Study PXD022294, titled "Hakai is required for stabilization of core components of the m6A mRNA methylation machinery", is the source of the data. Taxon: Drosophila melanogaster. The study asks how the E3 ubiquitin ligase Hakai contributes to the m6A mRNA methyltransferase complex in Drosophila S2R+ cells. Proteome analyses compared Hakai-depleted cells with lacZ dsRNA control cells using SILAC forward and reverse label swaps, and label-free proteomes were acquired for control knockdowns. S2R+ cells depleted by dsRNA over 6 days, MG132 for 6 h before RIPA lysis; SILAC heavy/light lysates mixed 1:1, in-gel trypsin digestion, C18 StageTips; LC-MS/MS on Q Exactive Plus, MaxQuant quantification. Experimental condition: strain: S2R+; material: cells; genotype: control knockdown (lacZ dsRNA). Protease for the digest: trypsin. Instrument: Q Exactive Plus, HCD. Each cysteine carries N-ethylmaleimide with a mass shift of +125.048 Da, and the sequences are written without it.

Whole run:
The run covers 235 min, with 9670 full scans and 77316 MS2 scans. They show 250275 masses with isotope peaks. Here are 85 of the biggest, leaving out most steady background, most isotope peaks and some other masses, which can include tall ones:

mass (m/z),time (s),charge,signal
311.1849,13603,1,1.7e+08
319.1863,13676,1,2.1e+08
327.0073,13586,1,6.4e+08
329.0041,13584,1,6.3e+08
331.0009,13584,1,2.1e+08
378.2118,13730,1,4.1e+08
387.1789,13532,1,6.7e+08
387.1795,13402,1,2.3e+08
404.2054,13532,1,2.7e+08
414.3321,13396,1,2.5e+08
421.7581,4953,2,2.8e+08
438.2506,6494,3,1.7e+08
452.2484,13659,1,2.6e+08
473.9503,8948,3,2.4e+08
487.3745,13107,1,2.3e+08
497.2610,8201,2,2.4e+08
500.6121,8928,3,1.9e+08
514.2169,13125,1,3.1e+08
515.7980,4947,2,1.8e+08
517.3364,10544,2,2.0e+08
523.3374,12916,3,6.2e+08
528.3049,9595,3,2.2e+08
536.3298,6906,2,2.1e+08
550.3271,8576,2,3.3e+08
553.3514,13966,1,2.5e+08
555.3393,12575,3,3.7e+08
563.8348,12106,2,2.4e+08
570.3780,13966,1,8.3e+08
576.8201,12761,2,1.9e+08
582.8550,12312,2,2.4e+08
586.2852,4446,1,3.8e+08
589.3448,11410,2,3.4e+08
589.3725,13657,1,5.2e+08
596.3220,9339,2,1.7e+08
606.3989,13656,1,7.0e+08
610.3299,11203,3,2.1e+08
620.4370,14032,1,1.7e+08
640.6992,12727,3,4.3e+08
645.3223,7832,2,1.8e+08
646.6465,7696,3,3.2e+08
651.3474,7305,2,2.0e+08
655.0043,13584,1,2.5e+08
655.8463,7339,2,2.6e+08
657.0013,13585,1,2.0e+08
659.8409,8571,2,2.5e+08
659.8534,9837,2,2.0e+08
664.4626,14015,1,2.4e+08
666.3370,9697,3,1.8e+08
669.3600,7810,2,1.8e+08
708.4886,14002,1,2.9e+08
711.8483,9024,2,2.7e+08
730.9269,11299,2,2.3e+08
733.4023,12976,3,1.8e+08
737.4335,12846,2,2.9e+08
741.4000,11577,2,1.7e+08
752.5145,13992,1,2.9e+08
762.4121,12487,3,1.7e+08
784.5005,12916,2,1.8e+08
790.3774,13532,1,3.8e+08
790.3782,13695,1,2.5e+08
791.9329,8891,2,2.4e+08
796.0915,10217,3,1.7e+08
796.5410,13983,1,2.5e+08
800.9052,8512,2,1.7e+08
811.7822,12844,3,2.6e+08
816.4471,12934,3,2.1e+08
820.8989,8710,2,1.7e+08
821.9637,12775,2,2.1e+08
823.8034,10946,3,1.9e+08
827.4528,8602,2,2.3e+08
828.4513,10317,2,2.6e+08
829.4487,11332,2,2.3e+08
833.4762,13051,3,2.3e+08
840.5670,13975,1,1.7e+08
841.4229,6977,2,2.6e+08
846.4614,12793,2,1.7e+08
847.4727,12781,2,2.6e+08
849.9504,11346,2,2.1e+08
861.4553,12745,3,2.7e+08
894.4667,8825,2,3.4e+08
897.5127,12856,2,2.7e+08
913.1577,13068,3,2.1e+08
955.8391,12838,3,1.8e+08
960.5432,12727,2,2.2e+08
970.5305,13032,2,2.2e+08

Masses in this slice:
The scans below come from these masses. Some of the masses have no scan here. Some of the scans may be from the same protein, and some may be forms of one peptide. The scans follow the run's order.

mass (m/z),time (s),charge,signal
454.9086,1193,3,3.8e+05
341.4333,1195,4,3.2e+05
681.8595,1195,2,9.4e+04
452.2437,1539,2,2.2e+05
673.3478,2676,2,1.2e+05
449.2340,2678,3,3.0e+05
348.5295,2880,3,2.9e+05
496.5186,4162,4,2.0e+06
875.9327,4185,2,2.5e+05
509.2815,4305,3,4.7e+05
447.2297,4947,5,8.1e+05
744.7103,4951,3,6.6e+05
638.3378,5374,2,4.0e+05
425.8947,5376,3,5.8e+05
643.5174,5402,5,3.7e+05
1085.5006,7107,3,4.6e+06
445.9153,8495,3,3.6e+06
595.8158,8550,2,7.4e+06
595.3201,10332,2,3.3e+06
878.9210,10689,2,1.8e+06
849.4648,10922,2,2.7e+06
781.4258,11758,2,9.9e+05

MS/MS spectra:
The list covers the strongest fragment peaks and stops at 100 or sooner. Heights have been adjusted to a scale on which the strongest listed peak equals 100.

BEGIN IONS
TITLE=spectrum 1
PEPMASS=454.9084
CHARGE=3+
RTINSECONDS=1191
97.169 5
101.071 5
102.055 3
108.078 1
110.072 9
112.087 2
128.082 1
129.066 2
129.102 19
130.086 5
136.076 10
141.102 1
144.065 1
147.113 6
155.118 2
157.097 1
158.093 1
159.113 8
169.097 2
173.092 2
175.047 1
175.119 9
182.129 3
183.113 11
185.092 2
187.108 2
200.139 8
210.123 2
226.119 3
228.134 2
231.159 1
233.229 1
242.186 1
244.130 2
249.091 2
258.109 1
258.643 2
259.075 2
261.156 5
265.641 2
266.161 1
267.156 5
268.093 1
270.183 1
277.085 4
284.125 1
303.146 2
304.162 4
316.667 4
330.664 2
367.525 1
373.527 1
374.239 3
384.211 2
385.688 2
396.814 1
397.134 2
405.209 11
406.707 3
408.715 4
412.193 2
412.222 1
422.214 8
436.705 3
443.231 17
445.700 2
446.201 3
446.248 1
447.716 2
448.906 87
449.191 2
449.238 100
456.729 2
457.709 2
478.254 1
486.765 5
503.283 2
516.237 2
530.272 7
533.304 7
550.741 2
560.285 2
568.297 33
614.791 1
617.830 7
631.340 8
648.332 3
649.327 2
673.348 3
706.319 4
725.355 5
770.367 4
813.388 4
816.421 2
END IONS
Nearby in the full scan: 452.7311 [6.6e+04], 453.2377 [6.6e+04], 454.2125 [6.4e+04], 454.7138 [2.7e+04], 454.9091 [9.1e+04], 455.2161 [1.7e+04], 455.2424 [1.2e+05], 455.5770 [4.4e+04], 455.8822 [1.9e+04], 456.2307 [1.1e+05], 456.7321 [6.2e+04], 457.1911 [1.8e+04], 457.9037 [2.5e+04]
Possible identities: {"QVYRPADKTER": 0.99}
Fragment ions: 175.119 = y1; 304.162 = y2; 405.209 = y3; 533.304 = y4; 267.156 = y4++; 648.332 = y5; 816.421 = y7; 408.715 = y7++; 486.765 = y8++; 568.297 = y9++; 617.830 = y10++; 412.222 = y10+++; 228.134 = b2; 158.093 = y1-NH3; 258.643 = y4-NH3++; 478.254 = y8-NH3++; 210.123 = b2-H2O; 530.272 = b4-NH3; 265.641 = b4-NH3++; 813.388 = b7-NH3; 406.707 = b7-H2O++; 101.071 = a1; 200.139 = a2; 448.906 = prec-H2O+++; 449.238 = prec-NH3+++; 141.102 = PA-CO internal; 169.097 = PA internal; 244.130 = DK internal; 284.125 = PAD internal; 102.055 = imm E; 112.087 = imm R-NH3; 136.076 = imm Y

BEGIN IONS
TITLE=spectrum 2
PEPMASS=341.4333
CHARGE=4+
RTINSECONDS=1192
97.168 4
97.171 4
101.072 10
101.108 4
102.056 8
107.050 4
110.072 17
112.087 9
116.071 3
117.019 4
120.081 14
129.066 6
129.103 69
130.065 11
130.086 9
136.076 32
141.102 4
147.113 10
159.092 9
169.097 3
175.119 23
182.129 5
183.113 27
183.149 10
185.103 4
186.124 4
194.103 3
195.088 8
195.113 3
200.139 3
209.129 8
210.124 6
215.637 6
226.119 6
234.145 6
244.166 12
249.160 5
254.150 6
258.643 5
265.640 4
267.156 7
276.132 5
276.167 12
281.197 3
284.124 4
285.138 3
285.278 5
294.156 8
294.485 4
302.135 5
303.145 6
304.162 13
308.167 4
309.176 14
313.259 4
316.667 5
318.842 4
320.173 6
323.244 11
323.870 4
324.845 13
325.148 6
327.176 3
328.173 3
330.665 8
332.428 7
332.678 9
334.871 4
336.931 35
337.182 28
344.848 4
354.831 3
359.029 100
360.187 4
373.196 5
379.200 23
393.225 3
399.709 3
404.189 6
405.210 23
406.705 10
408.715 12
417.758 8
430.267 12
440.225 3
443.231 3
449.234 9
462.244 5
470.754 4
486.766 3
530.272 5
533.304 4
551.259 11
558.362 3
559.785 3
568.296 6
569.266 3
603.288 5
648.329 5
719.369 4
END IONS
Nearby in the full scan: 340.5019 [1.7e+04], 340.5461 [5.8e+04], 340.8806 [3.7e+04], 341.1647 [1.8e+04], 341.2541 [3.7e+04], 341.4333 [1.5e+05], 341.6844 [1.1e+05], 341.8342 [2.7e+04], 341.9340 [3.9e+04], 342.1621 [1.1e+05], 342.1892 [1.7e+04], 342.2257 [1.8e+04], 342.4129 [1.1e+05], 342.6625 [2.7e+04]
The same neutral mass as scan 1, at another charge and at about the same time. The peaks in common include that scan's y2, y3, y4, y4++, y5, y7++, y8++ and y9++.
Possible identities: {"QVYRPADKTER": 0.99}
Fragment ions: 175.119 = y1; 304.162 = y2; 405.210 = y3; 533.304 = y4; 267.156 = y4++; 648.329 = y5; 719.369 = y6; 360.187 = y6++; 408.715 = y7++; 486.766 = y8++; 324.845 = y8+++; 568.296 = y9++; 379.200 = y9+++; 320.173 = b8+++; 194.103 = y3-H2O++; 258.643 = y4-NH3++; 399.709 = y7-H2O++; 559.785 = y9-NH3++; 210.124 = b2-H2O; 530.272 = b4-NH3; 265.640 = b4-NH3++; 406.705 = b7-H2O++; 470.754 = b8-H2O++; 101.072 = a1; 200.139 = a2; 336.931 = prec-H2O++++; 284.124 = PAD internal; 440.225 = RPAD internal; 101.108 = imm K; 102.056 = imm E; 112.087 = imm R-NH3; 136.076 = imm Y; 337.182 = prec-H2O++++ isotope

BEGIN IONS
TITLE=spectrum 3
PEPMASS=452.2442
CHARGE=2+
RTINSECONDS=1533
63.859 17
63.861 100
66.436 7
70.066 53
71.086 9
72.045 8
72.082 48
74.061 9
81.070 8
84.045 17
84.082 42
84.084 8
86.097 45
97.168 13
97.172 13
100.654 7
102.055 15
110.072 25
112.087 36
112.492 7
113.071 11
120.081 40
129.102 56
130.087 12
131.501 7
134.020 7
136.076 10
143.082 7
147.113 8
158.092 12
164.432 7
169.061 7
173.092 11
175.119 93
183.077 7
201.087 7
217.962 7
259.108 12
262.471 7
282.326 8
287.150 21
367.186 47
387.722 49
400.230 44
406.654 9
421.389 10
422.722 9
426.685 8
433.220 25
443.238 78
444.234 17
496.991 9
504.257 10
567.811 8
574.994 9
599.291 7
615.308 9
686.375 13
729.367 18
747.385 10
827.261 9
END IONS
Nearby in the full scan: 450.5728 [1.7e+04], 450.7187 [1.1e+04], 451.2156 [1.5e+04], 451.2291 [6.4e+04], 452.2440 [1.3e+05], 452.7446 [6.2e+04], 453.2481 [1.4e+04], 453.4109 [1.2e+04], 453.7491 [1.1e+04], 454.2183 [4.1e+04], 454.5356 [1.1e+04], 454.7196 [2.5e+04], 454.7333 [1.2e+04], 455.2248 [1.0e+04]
Possible identities: {"EAFRPQR": 0.40}
Fragment ions: 175.119 = y1; 400.230 = y3; 387.722 = y6++; 201.087 = b2; 504.257 = b4; 729.367 = b6; 158.092 = y1-NH3; 686.375 = y5-NH3; 183.077 = b2-H2O; 102.055 = a1; 173.092 = a2; 443.238 = prec-H2O++; 70.066 = imm P; 84.045 = imm E-H2O; 112.087 = imm R-NH3; 120.081 = imm F

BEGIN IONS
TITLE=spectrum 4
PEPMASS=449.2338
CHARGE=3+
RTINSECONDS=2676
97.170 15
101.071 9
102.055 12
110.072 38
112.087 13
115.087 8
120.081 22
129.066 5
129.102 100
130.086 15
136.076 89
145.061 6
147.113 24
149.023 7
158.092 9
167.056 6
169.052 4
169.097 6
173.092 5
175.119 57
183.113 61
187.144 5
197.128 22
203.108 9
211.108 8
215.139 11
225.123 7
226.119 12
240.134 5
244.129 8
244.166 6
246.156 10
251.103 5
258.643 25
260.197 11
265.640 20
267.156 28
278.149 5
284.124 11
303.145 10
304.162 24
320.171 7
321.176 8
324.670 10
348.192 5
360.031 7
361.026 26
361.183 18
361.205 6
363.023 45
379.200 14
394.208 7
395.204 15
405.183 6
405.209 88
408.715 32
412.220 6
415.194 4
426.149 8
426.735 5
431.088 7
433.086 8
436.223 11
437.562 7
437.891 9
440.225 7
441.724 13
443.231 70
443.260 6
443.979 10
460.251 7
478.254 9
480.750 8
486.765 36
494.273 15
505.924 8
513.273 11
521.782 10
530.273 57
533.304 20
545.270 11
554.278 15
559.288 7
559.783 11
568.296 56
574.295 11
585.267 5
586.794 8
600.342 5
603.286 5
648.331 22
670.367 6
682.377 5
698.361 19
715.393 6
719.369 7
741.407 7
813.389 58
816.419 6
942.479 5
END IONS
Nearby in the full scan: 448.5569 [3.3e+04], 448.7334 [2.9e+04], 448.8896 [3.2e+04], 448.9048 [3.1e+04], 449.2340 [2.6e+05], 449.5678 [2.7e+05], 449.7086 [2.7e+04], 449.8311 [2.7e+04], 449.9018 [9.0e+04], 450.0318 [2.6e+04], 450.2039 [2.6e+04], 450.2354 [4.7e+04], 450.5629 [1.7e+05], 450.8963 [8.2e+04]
Relative to scan 1, this peptide measures about 17.02 Da lighter. The peaks in common include that scan's y4, y4++, y5, y7, y7++, y8++, y9++ and y10+++. Shifted by that mass: scan 1's b2 to 211.108.
Possible identities: {"[Gln->pyro-Glu]-QVYRPADKTER": 0.99}
Fragment ions: 175.119 = y1; 304.162 = y2; 405.209 = y3; 203.108 = y3++; 533.304 = y4; 267.156 = y4++; 648.331 = y5; 324.670 = y5++; 719.369 = y6; 816.419 = y7; 408.715 = y7++; 486.765 = y8++; 568.296 = y9++; 379.200 = y9+++; 412.220 = y10+++; 211.108 = b2; 530.273 = b4; 265.640 = b4++; 698.361 = b6; 813.389 = b7; 158.092 = y1-NH3; 258.643 = y4-NH3++; 478.254 = y8-NH3++; 559.288 = y9-H2O++; 559.783 = y9-NH3++; 183.113 = a2; 670.367 = a6; 443.231 = prec-H2O+++; 169.097 = PA internal; 244.129 = DK internal; 284.124 = PAD internal; 320.171 = YR internal; 440.225 = RPAD internal; 101.071 = imm Q; 102.055 = imm E; 112.087 = imm R-NH3; 136.076 = imm Y
Probable second peptide in the scan: HGSLVM[Oxidation]QNVGER (3+), giving 361.183 = y3; 395.204 = b4; 460.251 = y4; 494.273 = b5; 574.295 = y5

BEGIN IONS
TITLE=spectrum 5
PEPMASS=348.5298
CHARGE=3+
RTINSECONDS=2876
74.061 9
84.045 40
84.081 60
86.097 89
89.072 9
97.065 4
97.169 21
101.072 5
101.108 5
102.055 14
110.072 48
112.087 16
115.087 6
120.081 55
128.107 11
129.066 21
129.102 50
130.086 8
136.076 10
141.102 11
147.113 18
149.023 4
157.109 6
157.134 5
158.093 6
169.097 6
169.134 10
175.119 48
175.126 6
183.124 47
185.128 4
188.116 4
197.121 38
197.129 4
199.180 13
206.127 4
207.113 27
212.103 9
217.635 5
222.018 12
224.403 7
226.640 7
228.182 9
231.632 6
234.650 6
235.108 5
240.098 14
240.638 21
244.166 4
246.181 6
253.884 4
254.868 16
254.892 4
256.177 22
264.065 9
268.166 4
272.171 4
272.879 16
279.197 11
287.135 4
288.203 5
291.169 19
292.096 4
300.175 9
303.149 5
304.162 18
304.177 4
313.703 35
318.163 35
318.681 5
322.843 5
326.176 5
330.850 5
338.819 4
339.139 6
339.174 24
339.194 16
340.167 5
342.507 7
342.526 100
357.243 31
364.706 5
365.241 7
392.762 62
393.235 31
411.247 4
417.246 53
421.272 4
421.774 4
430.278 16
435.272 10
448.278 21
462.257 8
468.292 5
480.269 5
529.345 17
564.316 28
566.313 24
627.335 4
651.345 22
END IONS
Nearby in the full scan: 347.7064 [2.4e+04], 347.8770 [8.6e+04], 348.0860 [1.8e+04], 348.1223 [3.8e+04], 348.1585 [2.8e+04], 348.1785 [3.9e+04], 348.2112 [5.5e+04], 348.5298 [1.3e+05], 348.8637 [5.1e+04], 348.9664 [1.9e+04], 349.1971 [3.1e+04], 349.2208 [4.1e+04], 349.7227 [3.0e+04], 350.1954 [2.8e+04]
Possible identities: {"RVHSFLER": 0.99}
Fragment ions: 175.119 = y1; 304.162 = y2; 417.246 = y3; 564.316 = y4; 651.345 = y5; 326.176 = y5++; 256.177 = b2; 393.235 = b3; 197.121 = b3++; 480.269 = b4; 240.638 = b4++; 627.335 = b5; 157.109 = y1-H2O; 158.093 = y1-NH3; 287.135 = y2-NH3; 120.081 = b2-NH3++; 188.116 = b3-H2O++; 462.257 = b4-H2O; 231.632 = b4-H2O++; 228.182 = a2; 365.241 = a3; 342.526 = prec-H2O+++; 84.045 = imm E-H2O; 86.097 = imm L/I; 102.055 = imm E; 110.072 = imm H; 112.087 = imm R-NH3

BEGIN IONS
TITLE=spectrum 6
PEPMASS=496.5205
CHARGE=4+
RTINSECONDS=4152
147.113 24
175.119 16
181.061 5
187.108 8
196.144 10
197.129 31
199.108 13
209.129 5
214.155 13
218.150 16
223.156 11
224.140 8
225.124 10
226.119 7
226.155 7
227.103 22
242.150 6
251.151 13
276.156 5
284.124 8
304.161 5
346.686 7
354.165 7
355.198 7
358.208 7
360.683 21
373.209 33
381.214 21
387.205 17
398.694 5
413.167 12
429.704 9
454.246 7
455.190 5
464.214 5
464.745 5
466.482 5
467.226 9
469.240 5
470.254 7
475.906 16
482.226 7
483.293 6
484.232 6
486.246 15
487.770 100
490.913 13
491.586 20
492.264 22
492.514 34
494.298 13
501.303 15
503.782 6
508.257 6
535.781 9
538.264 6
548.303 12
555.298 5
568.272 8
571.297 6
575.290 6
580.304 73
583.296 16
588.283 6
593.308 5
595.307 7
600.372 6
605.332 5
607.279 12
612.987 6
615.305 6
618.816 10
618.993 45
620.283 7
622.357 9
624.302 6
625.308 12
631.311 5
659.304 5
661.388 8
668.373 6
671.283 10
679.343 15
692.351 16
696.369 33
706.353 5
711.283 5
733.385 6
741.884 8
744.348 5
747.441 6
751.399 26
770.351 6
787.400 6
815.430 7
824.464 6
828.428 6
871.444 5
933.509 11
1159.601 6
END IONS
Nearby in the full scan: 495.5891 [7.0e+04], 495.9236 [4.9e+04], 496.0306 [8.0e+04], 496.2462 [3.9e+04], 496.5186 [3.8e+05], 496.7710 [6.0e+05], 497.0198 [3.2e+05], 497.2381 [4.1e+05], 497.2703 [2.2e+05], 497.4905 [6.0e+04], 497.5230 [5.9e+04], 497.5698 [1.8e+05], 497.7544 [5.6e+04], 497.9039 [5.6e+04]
Possible identities: {"KPQDNLKPEGEFVKPEK": 0.99}
Fragment ions: 147.113 = y1; 276.156 = y2; 373.209 = y3; 187.108 = y3++; 501.303 = y4; 600.372 = y5; 747.441 = y6; 933.509 = y8; 1159.601 = y10; 580.304 = y10++; 387.205 = y10+++; 815.430 = y14++; 618.993 = y16+++; 226.155 = b2; 469.240 = b4; 696.369 = b6; 824.464 = b7; 618.816 = b11++; 692.351 = b12++; 741.884 = b13++; 612.987 = b16+++; 355.198 = y3-H2O; 483.293 = y4-H2O; 242.150 = y4-H2O++; 571.297 = y10-H2O++; 209.129 = b2-NH3; 226.119 = b4-H2O++; 679.343 = b6-NH3; 668.373 = a6; 492.264 = prec-NH3++++; 284.124 = PEG internal; 413.167 = PEGE internal; 455.190 = PQDN internal; 568.272 = PQDNL internal; 659.304 = PEGEFV internal; 492.514 = prec-NH3++++ isotope

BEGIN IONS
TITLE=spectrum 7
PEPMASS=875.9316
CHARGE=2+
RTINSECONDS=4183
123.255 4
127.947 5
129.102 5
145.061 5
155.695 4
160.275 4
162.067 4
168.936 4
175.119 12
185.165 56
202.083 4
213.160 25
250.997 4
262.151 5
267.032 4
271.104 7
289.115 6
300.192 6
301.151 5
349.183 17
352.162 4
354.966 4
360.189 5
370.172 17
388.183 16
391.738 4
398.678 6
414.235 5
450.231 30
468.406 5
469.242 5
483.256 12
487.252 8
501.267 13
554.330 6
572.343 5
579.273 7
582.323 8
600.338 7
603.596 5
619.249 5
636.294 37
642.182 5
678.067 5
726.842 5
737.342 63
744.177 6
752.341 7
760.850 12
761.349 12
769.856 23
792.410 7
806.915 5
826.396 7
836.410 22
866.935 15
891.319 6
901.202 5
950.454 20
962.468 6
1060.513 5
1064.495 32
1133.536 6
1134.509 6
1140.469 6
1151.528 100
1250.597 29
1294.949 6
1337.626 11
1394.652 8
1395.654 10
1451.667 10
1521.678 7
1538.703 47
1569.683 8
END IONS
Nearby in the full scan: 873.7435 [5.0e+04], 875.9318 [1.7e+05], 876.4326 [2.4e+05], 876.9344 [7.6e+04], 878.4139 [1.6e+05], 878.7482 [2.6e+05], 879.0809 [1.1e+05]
Possible identities: {"VISGGSVSNNVTGETSSR": 0.99}
Fragment ions: 175.119 = y1; 262.151 = y2; 349.183 = y3; 450.231 = y4; 579.273 = y5; 636.294 = y6; 737.342 = y7; 836.410 = y8; 950.454 = y9; 1064.495 = y10; 1151.528 = y11; 1250.597 = y12; 1337.626 = y13; 1394.652 = y14; 1451.667 = y15; 1538.703 = y16; 769.856 = y16++; 826.396 = y17++; 213.160 = b2; 300.192 = b3; 414.235 = b5; 501.267 = b6; 600.338 = b7; 1134.509 = y11-NH3; 1521.678 = y16-NH3; 760.850 = y16-H2O++; 761.349 = y16-NH3++; 483.256 = b6-H2O; 582.323 = b7-H2O; 185.165 = a2; 572.343 = a7; 145.061 = SG internal; 202.083 = SN internal; 289.115 = SGGS internal; 301.151 = VSN internal; 388.183 = SVSN internal; 1395.654 = y14 isotope

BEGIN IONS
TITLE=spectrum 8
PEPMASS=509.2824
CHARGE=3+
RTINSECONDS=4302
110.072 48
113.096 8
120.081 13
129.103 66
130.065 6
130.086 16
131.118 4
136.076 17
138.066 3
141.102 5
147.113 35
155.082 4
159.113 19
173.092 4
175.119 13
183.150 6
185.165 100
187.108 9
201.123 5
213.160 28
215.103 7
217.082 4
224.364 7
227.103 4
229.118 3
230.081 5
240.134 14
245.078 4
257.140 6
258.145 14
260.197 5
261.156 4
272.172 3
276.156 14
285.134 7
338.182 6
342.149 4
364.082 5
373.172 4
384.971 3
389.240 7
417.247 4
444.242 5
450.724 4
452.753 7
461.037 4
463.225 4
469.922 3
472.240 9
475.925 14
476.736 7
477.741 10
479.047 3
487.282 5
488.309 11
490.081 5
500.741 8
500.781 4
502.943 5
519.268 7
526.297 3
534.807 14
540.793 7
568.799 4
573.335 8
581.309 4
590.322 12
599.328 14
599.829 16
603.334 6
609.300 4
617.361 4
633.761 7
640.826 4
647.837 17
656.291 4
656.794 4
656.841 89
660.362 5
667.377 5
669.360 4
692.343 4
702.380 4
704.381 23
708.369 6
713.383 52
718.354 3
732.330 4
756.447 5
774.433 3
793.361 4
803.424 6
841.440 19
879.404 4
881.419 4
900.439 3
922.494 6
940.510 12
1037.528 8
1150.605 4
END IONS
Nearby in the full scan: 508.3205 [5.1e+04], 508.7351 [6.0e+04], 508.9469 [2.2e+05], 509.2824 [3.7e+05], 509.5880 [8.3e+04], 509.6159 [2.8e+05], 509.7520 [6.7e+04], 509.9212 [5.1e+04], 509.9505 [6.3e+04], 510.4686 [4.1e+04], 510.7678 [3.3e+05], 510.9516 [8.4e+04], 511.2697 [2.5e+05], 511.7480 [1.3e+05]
Possible identities: {"VLDEKVHTDVIEK with an M+1 precursor": 0.99}
Fragment ions: 147.113 = y1; 276.156 = y2; 389.240 = y3; 488.309 = y4; 603.334 = y5; 704.381 = y6; 841.440 = y7; 940.510 = y8; 534.807 = y9++; 599.328 = y10++; 656.841 = y11++; 713.383 = y12++; 475.925 = y12+++; 213.160 = b2; 922.494 = b8; 1037.528 = b9; 519.268 = b9++; 568.799 = b10++; 129.103 = y1-H2O; 130.086 = y1-NH3; 258.145 = y2-H2O; 526.297 = y9-NH3++; 590.322 = y10-H2O++; 647.837 = y11-H2O++; 452.753 = b8-H2O++; 185.165 = a2; 502.943 = prec-H2O+++; 187.108 = DV-CO internal; 201.123 = LD-CO internal; 215.103 = DV internal; 217.082 = TD internal; 229.118 = LD internal; 245.078 = DE internal; 338.182 = VHT internal; 373.172 = DEK internal; 472.240 = DEKV internal; 110.072 = imm H; 599.829 = y10++ isotope

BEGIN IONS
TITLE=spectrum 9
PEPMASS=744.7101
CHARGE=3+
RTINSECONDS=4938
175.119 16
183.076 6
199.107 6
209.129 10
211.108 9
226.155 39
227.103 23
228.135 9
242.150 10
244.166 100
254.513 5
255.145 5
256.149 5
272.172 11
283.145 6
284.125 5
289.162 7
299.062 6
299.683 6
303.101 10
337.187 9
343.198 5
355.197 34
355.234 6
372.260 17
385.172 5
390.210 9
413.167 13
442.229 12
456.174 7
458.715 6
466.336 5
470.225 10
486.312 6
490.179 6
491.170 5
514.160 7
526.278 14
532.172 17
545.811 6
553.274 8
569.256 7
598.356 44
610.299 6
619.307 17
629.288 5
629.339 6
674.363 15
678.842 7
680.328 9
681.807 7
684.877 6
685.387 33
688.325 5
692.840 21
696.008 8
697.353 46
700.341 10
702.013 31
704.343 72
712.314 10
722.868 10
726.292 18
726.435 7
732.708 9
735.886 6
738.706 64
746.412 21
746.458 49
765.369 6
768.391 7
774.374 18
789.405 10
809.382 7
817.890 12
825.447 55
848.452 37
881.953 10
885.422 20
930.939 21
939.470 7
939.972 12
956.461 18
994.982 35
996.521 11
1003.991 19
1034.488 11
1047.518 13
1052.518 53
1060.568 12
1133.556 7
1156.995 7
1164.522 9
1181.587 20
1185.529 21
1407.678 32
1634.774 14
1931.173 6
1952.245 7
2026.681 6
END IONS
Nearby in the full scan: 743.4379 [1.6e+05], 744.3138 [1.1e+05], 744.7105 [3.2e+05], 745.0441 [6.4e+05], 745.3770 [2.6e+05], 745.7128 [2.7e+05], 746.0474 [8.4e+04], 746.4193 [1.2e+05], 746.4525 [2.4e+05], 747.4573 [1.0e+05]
Possible identities: {"KPEDNLKPEGEFYSPEKPK": 0.99}
Fragment ions: 244.166 = y2; 372.260 = y3; 598.356 = y5; 299.683 = y5++; 685.387 = y6; 343.198 = y6++; 848.452 = y7; 1181.587 = y10; 1407.678 = y12; 704.343 = y12++; 768.391 = y13++; 881.953 = y15++; 939.470 = y16++; 1003.991 = y17++; 1052.518 = y18++; 702.013 = y18+++; 226.155 = b2; 355.197 = b3; 470.225 = b4; 697.353 = b6; 825.447 = b7; 526.278 = b9++; 619.307 = b11++; 692.840 = b12++; 774.374 = b13++; 1634.774 = b14; 817.890 = b14++; 930.939 = b16++; 994.982 = b17++; 355.234 = y3-NH3; 242.150 = y4-H2O++; 209.129 = b2-NH3; 337.187 = b3-H2O; 227.103 = b4-NH3++; 284.125 = b5-NH3++; 680.328 = b6-NH3; 610.299 = b11-H2O++; 765.369 = b13-H2O++; 809.382 = b14-NH3++; 442.229 = a4; 738.706 = prec-H2O+++; 228.135 = NL internal; 413.167 = PEGE internal; 456.174 = PEDN internal; 569.256 = PEDNL internal; 939.972 = y16++ isotope

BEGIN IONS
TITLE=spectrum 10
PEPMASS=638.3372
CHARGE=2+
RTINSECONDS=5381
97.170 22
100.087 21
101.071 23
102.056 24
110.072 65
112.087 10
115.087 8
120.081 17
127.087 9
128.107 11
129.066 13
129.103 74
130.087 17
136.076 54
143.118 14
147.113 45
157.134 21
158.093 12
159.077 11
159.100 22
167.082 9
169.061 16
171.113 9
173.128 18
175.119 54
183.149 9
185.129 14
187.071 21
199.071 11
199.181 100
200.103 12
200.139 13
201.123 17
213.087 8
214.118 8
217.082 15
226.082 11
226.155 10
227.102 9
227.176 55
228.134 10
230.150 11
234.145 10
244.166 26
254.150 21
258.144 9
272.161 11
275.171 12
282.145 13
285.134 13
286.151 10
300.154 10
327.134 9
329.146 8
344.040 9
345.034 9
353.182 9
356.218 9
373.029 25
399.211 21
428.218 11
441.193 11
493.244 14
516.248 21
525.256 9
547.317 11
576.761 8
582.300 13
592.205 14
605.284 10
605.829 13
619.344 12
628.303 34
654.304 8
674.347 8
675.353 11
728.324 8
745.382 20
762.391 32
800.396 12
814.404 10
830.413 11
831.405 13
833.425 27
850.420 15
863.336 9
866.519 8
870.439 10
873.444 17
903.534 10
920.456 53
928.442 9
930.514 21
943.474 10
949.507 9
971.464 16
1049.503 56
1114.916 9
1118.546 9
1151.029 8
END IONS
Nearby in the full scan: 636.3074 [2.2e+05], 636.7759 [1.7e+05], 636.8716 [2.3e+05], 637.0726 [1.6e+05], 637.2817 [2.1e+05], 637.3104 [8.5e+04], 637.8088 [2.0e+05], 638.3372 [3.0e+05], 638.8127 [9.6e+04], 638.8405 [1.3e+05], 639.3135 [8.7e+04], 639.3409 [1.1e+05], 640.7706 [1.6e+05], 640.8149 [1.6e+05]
Possible identities: {"LLESASYLSHR": 0.99}
Fragment ions: 175.119 = y1; 399.211 = y3; 675.353 = y5; 762.391 = y6; 833.425 = y7; 920.456 = y8; 1049.503 = y9; 525.256 = y9++; 227.176 = b2; 356.218 = b3; 158.093 = y1-NH3; 516.248 = y9-H2O++; 199.181 = a2; 102.056 = imm E; 110.072 = imm H; 112.087 = imm R-NH3; 136.076 = imm Y

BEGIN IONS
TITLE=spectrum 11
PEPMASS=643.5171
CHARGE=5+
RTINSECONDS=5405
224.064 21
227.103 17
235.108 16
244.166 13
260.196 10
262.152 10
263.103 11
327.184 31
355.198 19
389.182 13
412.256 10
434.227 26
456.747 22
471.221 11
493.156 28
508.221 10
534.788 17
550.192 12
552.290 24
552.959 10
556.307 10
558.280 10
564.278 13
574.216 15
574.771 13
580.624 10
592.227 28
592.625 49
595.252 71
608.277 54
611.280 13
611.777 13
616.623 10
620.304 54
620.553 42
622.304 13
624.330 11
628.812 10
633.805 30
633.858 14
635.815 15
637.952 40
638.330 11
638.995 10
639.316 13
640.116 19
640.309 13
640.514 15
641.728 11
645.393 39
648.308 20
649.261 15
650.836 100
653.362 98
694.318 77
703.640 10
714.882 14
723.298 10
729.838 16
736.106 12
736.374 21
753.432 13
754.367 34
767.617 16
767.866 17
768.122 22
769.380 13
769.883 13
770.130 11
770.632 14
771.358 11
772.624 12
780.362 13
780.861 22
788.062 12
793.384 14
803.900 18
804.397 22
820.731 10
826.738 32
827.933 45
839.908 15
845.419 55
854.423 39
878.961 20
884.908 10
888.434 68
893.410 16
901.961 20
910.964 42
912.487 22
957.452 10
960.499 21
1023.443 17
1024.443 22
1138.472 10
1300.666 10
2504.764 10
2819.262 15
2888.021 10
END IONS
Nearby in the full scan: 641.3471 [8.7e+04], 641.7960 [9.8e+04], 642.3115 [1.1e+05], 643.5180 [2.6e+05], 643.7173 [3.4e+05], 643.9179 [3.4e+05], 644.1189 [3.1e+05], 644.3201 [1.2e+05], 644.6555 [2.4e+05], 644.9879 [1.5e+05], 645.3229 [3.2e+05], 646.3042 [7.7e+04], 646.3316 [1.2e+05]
Possible identities: {"HQDNLKPEGEFYTPEKPGYAPADRPTQK": 0.90}
Fragment ions: 912.487 = y8; 456.747 = y8++; 1300.666 = y12; 650.836 = y12++; 434.227 = y12+++; 714.882 = y13++; 827.933 = y15++; 552.290 = y15+++; 826.738 = y22+++; 608.277 = b5; 736.374 = b6; 574.771 = b10++; 648.308 = b11++; 729.838 = b12++; 780.362 = b13++; 893.410 = b15++; 957.452 = b16++; 771.358 = b13-H2O++; 640.116 = prec-NH3^5; 355.198 = KPE internal; 389.182 = PGYA internal; 471.221 = QDNL internal; 638.330 = PADRPT internal; 723.298 = PEGEFY internal; 780.861 = b13++ isotope

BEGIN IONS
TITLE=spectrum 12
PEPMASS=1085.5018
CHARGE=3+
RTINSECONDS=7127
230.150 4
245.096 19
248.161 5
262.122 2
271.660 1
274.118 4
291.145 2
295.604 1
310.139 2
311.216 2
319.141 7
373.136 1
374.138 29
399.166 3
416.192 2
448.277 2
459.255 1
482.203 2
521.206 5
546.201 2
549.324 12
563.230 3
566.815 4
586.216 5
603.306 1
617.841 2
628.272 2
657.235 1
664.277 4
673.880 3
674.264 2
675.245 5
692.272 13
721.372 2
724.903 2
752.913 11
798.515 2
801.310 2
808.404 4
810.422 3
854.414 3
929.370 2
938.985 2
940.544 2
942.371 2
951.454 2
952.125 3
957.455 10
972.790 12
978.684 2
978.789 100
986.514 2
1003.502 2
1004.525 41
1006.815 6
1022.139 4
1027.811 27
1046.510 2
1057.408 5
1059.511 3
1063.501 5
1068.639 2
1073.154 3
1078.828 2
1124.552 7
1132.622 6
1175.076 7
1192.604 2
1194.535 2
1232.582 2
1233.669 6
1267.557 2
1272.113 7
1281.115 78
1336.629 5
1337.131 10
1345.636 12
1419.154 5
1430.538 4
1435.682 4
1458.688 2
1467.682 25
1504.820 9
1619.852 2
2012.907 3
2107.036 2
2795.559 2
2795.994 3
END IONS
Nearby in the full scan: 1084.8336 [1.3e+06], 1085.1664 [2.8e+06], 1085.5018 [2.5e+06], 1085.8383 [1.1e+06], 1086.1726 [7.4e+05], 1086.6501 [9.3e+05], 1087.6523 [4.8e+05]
Possible identities: unknown
A peptide near this m/z would explain some peaks: GNFPM[Oxidation]EPDTNQEQEDGTLTKPVSGDTSLTK (3+), giving 248.161 = y2; 319.141 = b3; 416.192 = b4; 448.277 = y4; 549.324 = y5; 563.230 = b5; 692.272 = b6; 721.372 = y7; 808.404 = y8; 1004.525 = y10; 1132.622 = y11; 1233.669 = y12; 1504.820 = y15; 1619.852 = y16

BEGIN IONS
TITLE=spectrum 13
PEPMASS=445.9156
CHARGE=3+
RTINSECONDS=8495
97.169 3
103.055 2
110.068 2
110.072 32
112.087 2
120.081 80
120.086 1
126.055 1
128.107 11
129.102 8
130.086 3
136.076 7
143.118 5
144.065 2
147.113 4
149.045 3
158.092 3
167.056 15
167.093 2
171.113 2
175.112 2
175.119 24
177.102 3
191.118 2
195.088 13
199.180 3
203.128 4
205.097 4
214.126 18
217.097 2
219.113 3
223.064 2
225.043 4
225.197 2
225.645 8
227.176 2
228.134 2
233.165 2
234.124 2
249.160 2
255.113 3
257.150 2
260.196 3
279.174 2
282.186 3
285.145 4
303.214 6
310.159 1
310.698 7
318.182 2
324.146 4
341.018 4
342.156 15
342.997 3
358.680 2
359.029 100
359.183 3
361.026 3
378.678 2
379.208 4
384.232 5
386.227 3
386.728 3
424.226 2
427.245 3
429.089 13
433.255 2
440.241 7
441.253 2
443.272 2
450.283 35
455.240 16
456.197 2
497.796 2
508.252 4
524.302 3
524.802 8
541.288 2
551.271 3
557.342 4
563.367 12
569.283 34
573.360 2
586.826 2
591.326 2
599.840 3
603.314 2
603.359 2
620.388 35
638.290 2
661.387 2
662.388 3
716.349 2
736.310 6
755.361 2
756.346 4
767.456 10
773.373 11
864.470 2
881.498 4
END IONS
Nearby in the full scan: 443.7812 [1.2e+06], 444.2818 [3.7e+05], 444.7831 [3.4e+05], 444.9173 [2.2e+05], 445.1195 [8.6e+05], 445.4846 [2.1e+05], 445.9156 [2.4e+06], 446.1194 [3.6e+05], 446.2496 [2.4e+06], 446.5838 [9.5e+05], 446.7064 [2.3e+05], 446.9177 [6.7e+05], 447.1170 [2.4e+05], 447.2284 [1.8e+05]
Possible identities: {"HGFINFGIFKR": 0.99}
Fragment ions: 175.119 = y1; 303.214 = y2; 450.283 = y3; 225.645 = y3++; 563.367 = y4; 282.186 = y4++; 620.388 = y5; 310.698 = y5++; 767.456 = y6; 384.232 = y6++; 881.498 = y7; 441.253 = y7++; 497.796 = y8++; 599.840 = y10++; 195.088 = b2; 342.156 = b3; 455.240 = b4; 569.283 = b5; 285.145 = b5++; 716.349 = b6; 358.680 = b6++; 773.373 = b7; 158.092 = y1-NH3; 433.255 = y3-NH3; 603.359 = y5-NH3; 864.470 = y7-NH3; 591.326 = y10-NH3++; 324.146 = b3-H2O; 551.271 = b5-H2O; 755.361 = b7-H2O; 756.346 = b7-NH3; 378.678 = b7-NH3++; 167.093 = a2; 427.245 = a4; 541.288 = a5; 440.241 = prec-NH3+++; 143.118 = GI-CO internal; 171.113 = GI internal; 177.102 = GF-CO internal; 205.097 = GF internal; 228.134 = IN internal; 318.182 = GFI internal; 110.072 = imm H; 112.087 = imm R-NH3; 120.081 = imm F

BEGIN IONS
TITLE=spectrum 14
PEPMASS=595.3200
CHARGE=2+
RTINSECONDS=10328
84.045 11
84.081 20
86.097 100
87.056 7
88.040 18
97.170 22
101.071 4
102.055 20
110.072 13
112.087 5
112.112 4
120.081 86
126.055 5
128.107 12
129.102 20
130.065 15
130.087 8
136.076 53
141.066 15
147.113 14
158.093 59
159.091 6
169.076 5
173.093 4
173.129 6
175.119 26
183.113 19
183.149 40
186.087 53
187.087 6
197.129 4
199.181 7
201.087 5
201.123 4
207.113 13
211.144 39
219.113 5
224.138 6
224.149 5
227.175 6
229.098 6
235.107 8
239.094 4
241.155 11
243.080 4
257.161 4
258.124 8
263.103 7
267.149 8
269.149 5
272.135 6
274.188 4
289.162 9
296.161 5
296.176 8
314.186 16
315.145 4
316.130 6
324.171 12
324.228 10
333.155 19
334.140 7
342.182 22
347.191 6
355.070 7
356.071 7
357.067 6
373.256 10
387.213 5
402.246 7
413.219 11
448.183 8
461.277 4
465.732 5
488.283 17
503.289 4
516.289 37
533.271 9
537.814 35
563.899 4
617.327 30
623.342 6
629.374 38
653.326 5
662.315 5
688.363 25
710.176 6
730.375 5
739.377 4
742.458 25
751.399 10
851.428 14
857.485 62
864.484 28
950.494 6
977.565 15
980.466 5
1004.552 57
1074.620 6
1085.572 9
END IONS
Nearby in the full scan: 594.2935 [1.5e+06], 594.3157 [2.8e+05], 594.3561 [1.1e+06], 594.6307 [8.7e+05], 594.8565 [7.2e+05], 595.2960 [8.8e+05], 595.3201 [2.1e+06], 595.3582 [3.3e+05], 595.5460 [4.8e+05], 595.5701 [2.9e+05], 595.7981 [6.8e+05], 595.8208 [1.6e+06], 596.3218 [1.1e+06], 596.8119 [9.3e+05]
Possible identities: {"NAFDLLNLNR": 0.99}
Fragment ions: 175.119 = y1; 289.162 = y2; 402.246 = y3; 516.289 = y4; 629.374 = y5; 742.458 = y6; 857.485 = y7; 1004.552 = y8; 186.087 = b2; 333.155 = b3; 448.183 = b4; 272.135 = y2-NH3; 315.145 = b3-H2O; 316.130 = b3-NH3; 87.056 = a1; 158.093 = a2; 199.181 = LL-CO internal; 219.113 = AF internal; 227.175 = LL internal; 235.107 = FD-CO internal; 263.103 = FD internal; 334.140 = AFD internal; 86.097 = imm L/I; 88.040 = imm D; 112.087 = imm R-NH3; 120.081 = imm F
Probable second peptide in the scan: LPIIQYLAEK (2+), giving 147.113 = y1; 211.144 = b2; 324.228 = b3; 347.191 = y3; 623.342 = y5; 751.399 = y6; 864.484 = y7; 977.565 = y8; 1074.620 = y9

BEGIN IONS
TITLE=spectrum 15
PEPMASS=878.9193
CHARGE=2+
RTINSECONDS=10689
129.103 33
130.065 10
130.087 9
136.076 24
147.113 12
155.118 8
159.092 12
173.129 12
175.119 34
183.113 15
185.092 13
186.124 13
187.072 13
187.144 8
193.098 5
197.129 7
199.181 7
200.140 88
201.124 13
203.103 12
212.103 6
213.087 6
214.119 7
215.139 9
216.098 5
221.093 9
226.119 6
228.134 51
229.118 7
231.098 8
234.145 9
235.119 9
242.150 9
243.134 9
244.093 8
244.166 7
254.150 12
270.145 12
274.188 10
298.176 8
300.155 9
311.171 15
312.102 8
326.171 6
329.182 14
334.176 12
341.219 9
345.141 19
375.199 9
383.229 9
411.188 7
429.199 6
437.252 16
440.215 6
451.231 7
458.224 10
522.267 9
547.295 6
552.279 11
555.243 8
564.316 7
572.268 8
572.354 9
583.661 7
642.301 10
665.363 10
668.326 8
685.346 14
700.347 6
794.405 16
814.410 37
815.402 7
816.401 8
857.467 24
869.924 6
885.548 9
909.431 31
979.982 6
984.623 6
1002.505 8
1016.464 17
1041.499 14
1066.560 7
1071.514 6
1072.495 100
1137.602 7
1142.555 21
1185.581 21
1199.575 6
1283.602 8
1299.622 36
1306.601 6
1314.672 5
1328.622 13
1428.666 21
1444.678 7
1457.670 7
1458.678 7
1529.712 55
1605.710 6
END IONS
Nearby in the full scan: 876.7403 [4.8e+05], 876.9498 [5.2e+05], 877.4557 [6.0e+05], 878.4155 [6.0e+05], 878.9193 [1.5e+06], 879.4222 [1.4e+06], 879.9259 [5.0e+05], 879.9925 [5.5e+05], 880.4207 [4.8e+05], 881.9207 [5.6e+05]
Possible identities: {"NITENIYDEIDYVR": 0.99}
Fragment ions: 175.119 = y1; 274.188 = y2; 437.252 = y3; 552.279 = y4; 665.363 = y5; 794.405 = y6; 909.431 = y7; 1072.495 = y8; 1185.581 = y9; 1299.622 = y10; 1428.666 = y11; 1529.712 = y12; 228.134 = b2; 329.182 = b3; 458.224 = b4; 572.268 = b5; 685.346 = b6; 311.171 = b3-H2O; 440.215 = b4-H2O; 555.243 = b5-NH3; 668.326 = b6-NH3; 200.140 = a2; 869.924 = prec-H2O++; 187.144 = IT-CO internal; 197.129 = IT-H2O internal; 201.124 = ID-CO internal; 203.103 = TE-CO internal; 213.087 = TE-H2O internal; 215.139 = IT internal; 216.098 = EN-CO internal; 229.118 = ID internal; 231.098 = TE internal; 243.134 = EI internal; 244.093 = EN internal; 345.141 = TEN internal; 136.076 = imm Y

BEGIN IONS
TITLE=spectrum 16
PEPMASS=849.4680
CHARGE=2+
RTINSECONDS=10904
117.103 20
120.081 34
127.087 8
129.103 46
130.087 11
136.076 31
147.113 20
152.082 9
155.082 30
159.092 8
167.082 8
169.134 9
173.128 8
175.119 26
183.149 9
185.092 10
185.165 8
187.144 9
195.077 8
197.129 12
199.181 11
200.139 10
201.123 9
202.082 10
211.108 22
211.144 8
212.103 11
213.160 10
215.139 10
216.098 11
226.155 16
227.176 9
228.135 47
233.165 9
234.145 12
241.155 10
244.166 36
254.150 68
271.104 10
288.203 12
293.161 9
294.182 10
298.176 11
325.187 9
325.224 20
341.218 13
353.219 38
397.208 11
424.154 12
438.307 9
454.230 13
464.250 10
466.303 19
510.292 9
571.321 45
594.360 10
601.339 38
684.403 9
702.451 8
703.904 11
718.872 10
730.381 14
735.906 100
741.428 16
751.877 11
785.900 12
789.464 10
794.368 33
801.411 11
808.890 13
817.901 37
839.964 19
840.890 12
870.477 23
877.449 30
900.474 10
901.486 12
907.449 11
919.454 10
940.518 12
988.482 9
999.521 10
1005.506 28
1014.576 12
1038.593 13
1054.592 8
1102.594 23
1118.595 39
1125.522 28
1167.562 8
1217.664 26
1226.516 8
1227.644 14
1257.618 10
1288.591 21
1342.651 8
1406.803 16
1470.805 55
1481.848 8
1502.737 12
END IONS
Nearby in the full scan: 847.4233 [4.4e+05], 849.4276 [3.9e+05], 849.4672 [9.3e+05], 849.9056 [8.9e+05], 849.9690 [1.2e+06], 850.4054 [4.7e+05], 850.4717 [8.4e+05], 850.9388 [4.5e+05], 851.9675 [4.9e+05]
Possible identities: {"VQPGVVLQFEPM[Oxidation]LPK": 0.99}
Fragment ions: 147.113 = y1; 244.166 = y2; 601.339 = y5; 730.381 = y6; 877.449 = y7; 1005.506 = y8; 1118.595 = y9; 1217.664 = y10; 1470.805 = y13; 735.906 = y13++; 228.135 = b2; 325.187 = b3; 129.103 = y1-H2O; 130.087 = y1-NH3; 226.155 = y2-H2O; 988.482 = y8-NH3; 1054.592 = y9-CH4SO; 1406.803 = y13-CH4SO; 703.904 = y13-CH4SO++; 211.108 = b2-NH3; 464.250 = b5-NH3; 200.139 = a2; 254.150 = PGV internal; 341.218 = VLQ internal; 353.219 = PGVV internal; 466.303 = PGVVL internal; 594.360 = PGVVLQ internal; 120.081 = imm F

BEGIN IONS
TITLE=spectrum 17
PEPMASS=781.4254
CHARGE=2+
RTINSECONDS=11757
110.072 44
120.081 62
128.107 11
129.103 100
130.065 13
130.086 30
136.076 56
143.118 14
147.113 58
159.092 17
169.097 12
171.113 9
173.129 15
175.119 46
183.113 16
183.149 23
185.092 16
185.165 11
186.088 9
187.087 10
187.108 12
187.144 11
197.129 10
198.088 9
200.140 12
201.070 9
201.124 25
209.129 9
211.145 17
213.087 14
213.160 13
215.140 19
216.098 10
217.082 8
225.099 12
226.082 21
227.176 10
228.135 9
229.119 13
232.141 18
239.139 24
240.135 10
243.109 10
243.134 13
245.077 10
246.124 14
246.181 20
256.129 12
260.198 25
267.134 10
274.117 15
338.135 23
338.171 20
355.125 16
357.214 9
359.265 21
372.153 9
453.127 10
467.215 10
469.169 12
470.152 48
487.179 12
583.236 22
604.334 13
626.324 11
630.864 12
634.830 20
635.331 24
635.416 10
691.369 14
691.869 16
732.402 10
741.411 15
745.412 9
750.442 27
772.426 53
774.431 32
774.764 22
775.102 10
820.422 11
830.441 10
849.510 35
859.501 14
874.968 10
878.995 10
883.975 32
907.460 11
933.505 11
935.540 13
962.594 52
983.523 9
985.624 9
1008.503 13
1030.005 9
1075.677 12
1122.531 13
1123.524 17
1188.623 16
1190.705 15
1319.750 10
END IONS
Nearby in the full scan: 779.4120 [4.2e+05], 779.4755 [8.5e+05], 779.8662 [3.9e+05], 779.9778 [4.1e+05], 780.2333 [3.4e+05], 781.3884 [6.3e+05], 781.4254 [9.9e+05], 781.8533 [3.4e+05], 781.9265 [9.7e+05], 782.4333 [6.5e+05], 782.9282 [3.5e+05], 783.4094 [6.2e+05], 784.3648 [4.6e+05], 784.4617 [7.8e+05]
Possible identities: {"QNEDILVDYIVIK": 0.99}
Fragment ions: 147.113 = y1; 260.198 = y2; 359.265 = y3; 635.416 = y5; 750.442 = y6; 849.510 = y7; 962.594 = y8; 1075.677 = y9; 1190.705 = y10; 1319.750 = y11; 243.109 = b2; 372.153 = b3; 487.179 = b4; 129.103 = y1-H2O; 130.086 = y1-NH3; 225.099 = b2-H2O; 226.082 = b2-NH3; 355.125 = b3-NH3; 469.169 = b4-H2O; 470.152 = b4-NH3; 583.236 = b5-NH3; 772.426 = prec-H2O++; 136.076 = imm Y

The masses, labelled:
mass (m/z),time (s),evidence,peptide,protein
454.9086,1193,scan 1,QVYRPADKTER,Sdb
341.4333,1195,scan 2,QVYRPADKTER,Sdb
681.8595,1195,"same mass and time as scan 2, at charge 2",QVYRPADKTER,Sdb
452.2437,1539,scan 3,EAFRPQR (only a guess),-
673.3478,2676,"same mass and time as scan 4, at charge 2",[Gln->pyro-Glu]-QVYRPADKTER,Sdb
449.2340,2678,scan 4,[Gln->pyro-Glu]-QVYRPADKTER,Sdb
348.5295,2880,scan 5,RVHSFLER,Su(var)3-3
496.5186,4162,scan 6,KPQDNLKPEGEFVKPEK,Sdb
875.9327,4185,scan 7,VISGGSVSNNVTGETSSR,Sdb
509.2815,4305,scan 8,VLDEKVHTDVIEK with an M+1 precursor,Sdb
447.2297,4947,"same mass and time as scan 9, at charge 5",KPEDNLKPEGEFYSPEKPK,Sdb
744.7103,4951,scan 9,KPEDNLKPEGEFYSPEKPK,Sdb
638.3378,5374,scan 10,LLESASYLSHR,Su(var)3-3
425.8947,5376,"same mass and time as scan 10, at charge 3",LLESASYLSHR,Su(var)3-3
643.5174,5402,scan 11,HQDNLKPEGEFYTPEKPGYAPADRPTQK,Sdb
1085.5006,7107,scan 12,unknown,-
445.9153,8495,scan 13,HGFINFGIFKR,Su(var)3-3
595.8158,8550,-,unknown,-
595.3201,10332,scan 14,NAFDLLNLNR,IntS6
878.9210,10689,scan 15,NITENIYDEIDYVR,Sdb
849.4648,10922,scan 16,VQPGVVLQFEPM[Oxidation]LPK,IntS6
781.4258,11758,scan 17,QNEDILVDYIVIK,Sdb

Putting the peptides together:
- Scans 1, 2, 4, 6, 7, 8, 9, 11, 15 and 17: 8 peptides of SAXO downstream of blistered (Sdb, A1Z9M5). These scans cover residues 522-534, 576-589, 669-681, 770-797, 1030-1057, 1146-1164 and 3655-3672 of its 4012 residues.
- Scans 5, 10 and 13: 3 peptides of Possible lysine-specific histone demethylase 1 (Su(var)3-3, Q9VW97). These scans cover residues 237-255 and 371-381 of its 890 residues.
- Scans 14 and 16: 2 peptides of Integrator complex subunit 6 (IntS6, Q9W485). These scans cover residues 97-106 and 229-243 of its 1284 residues.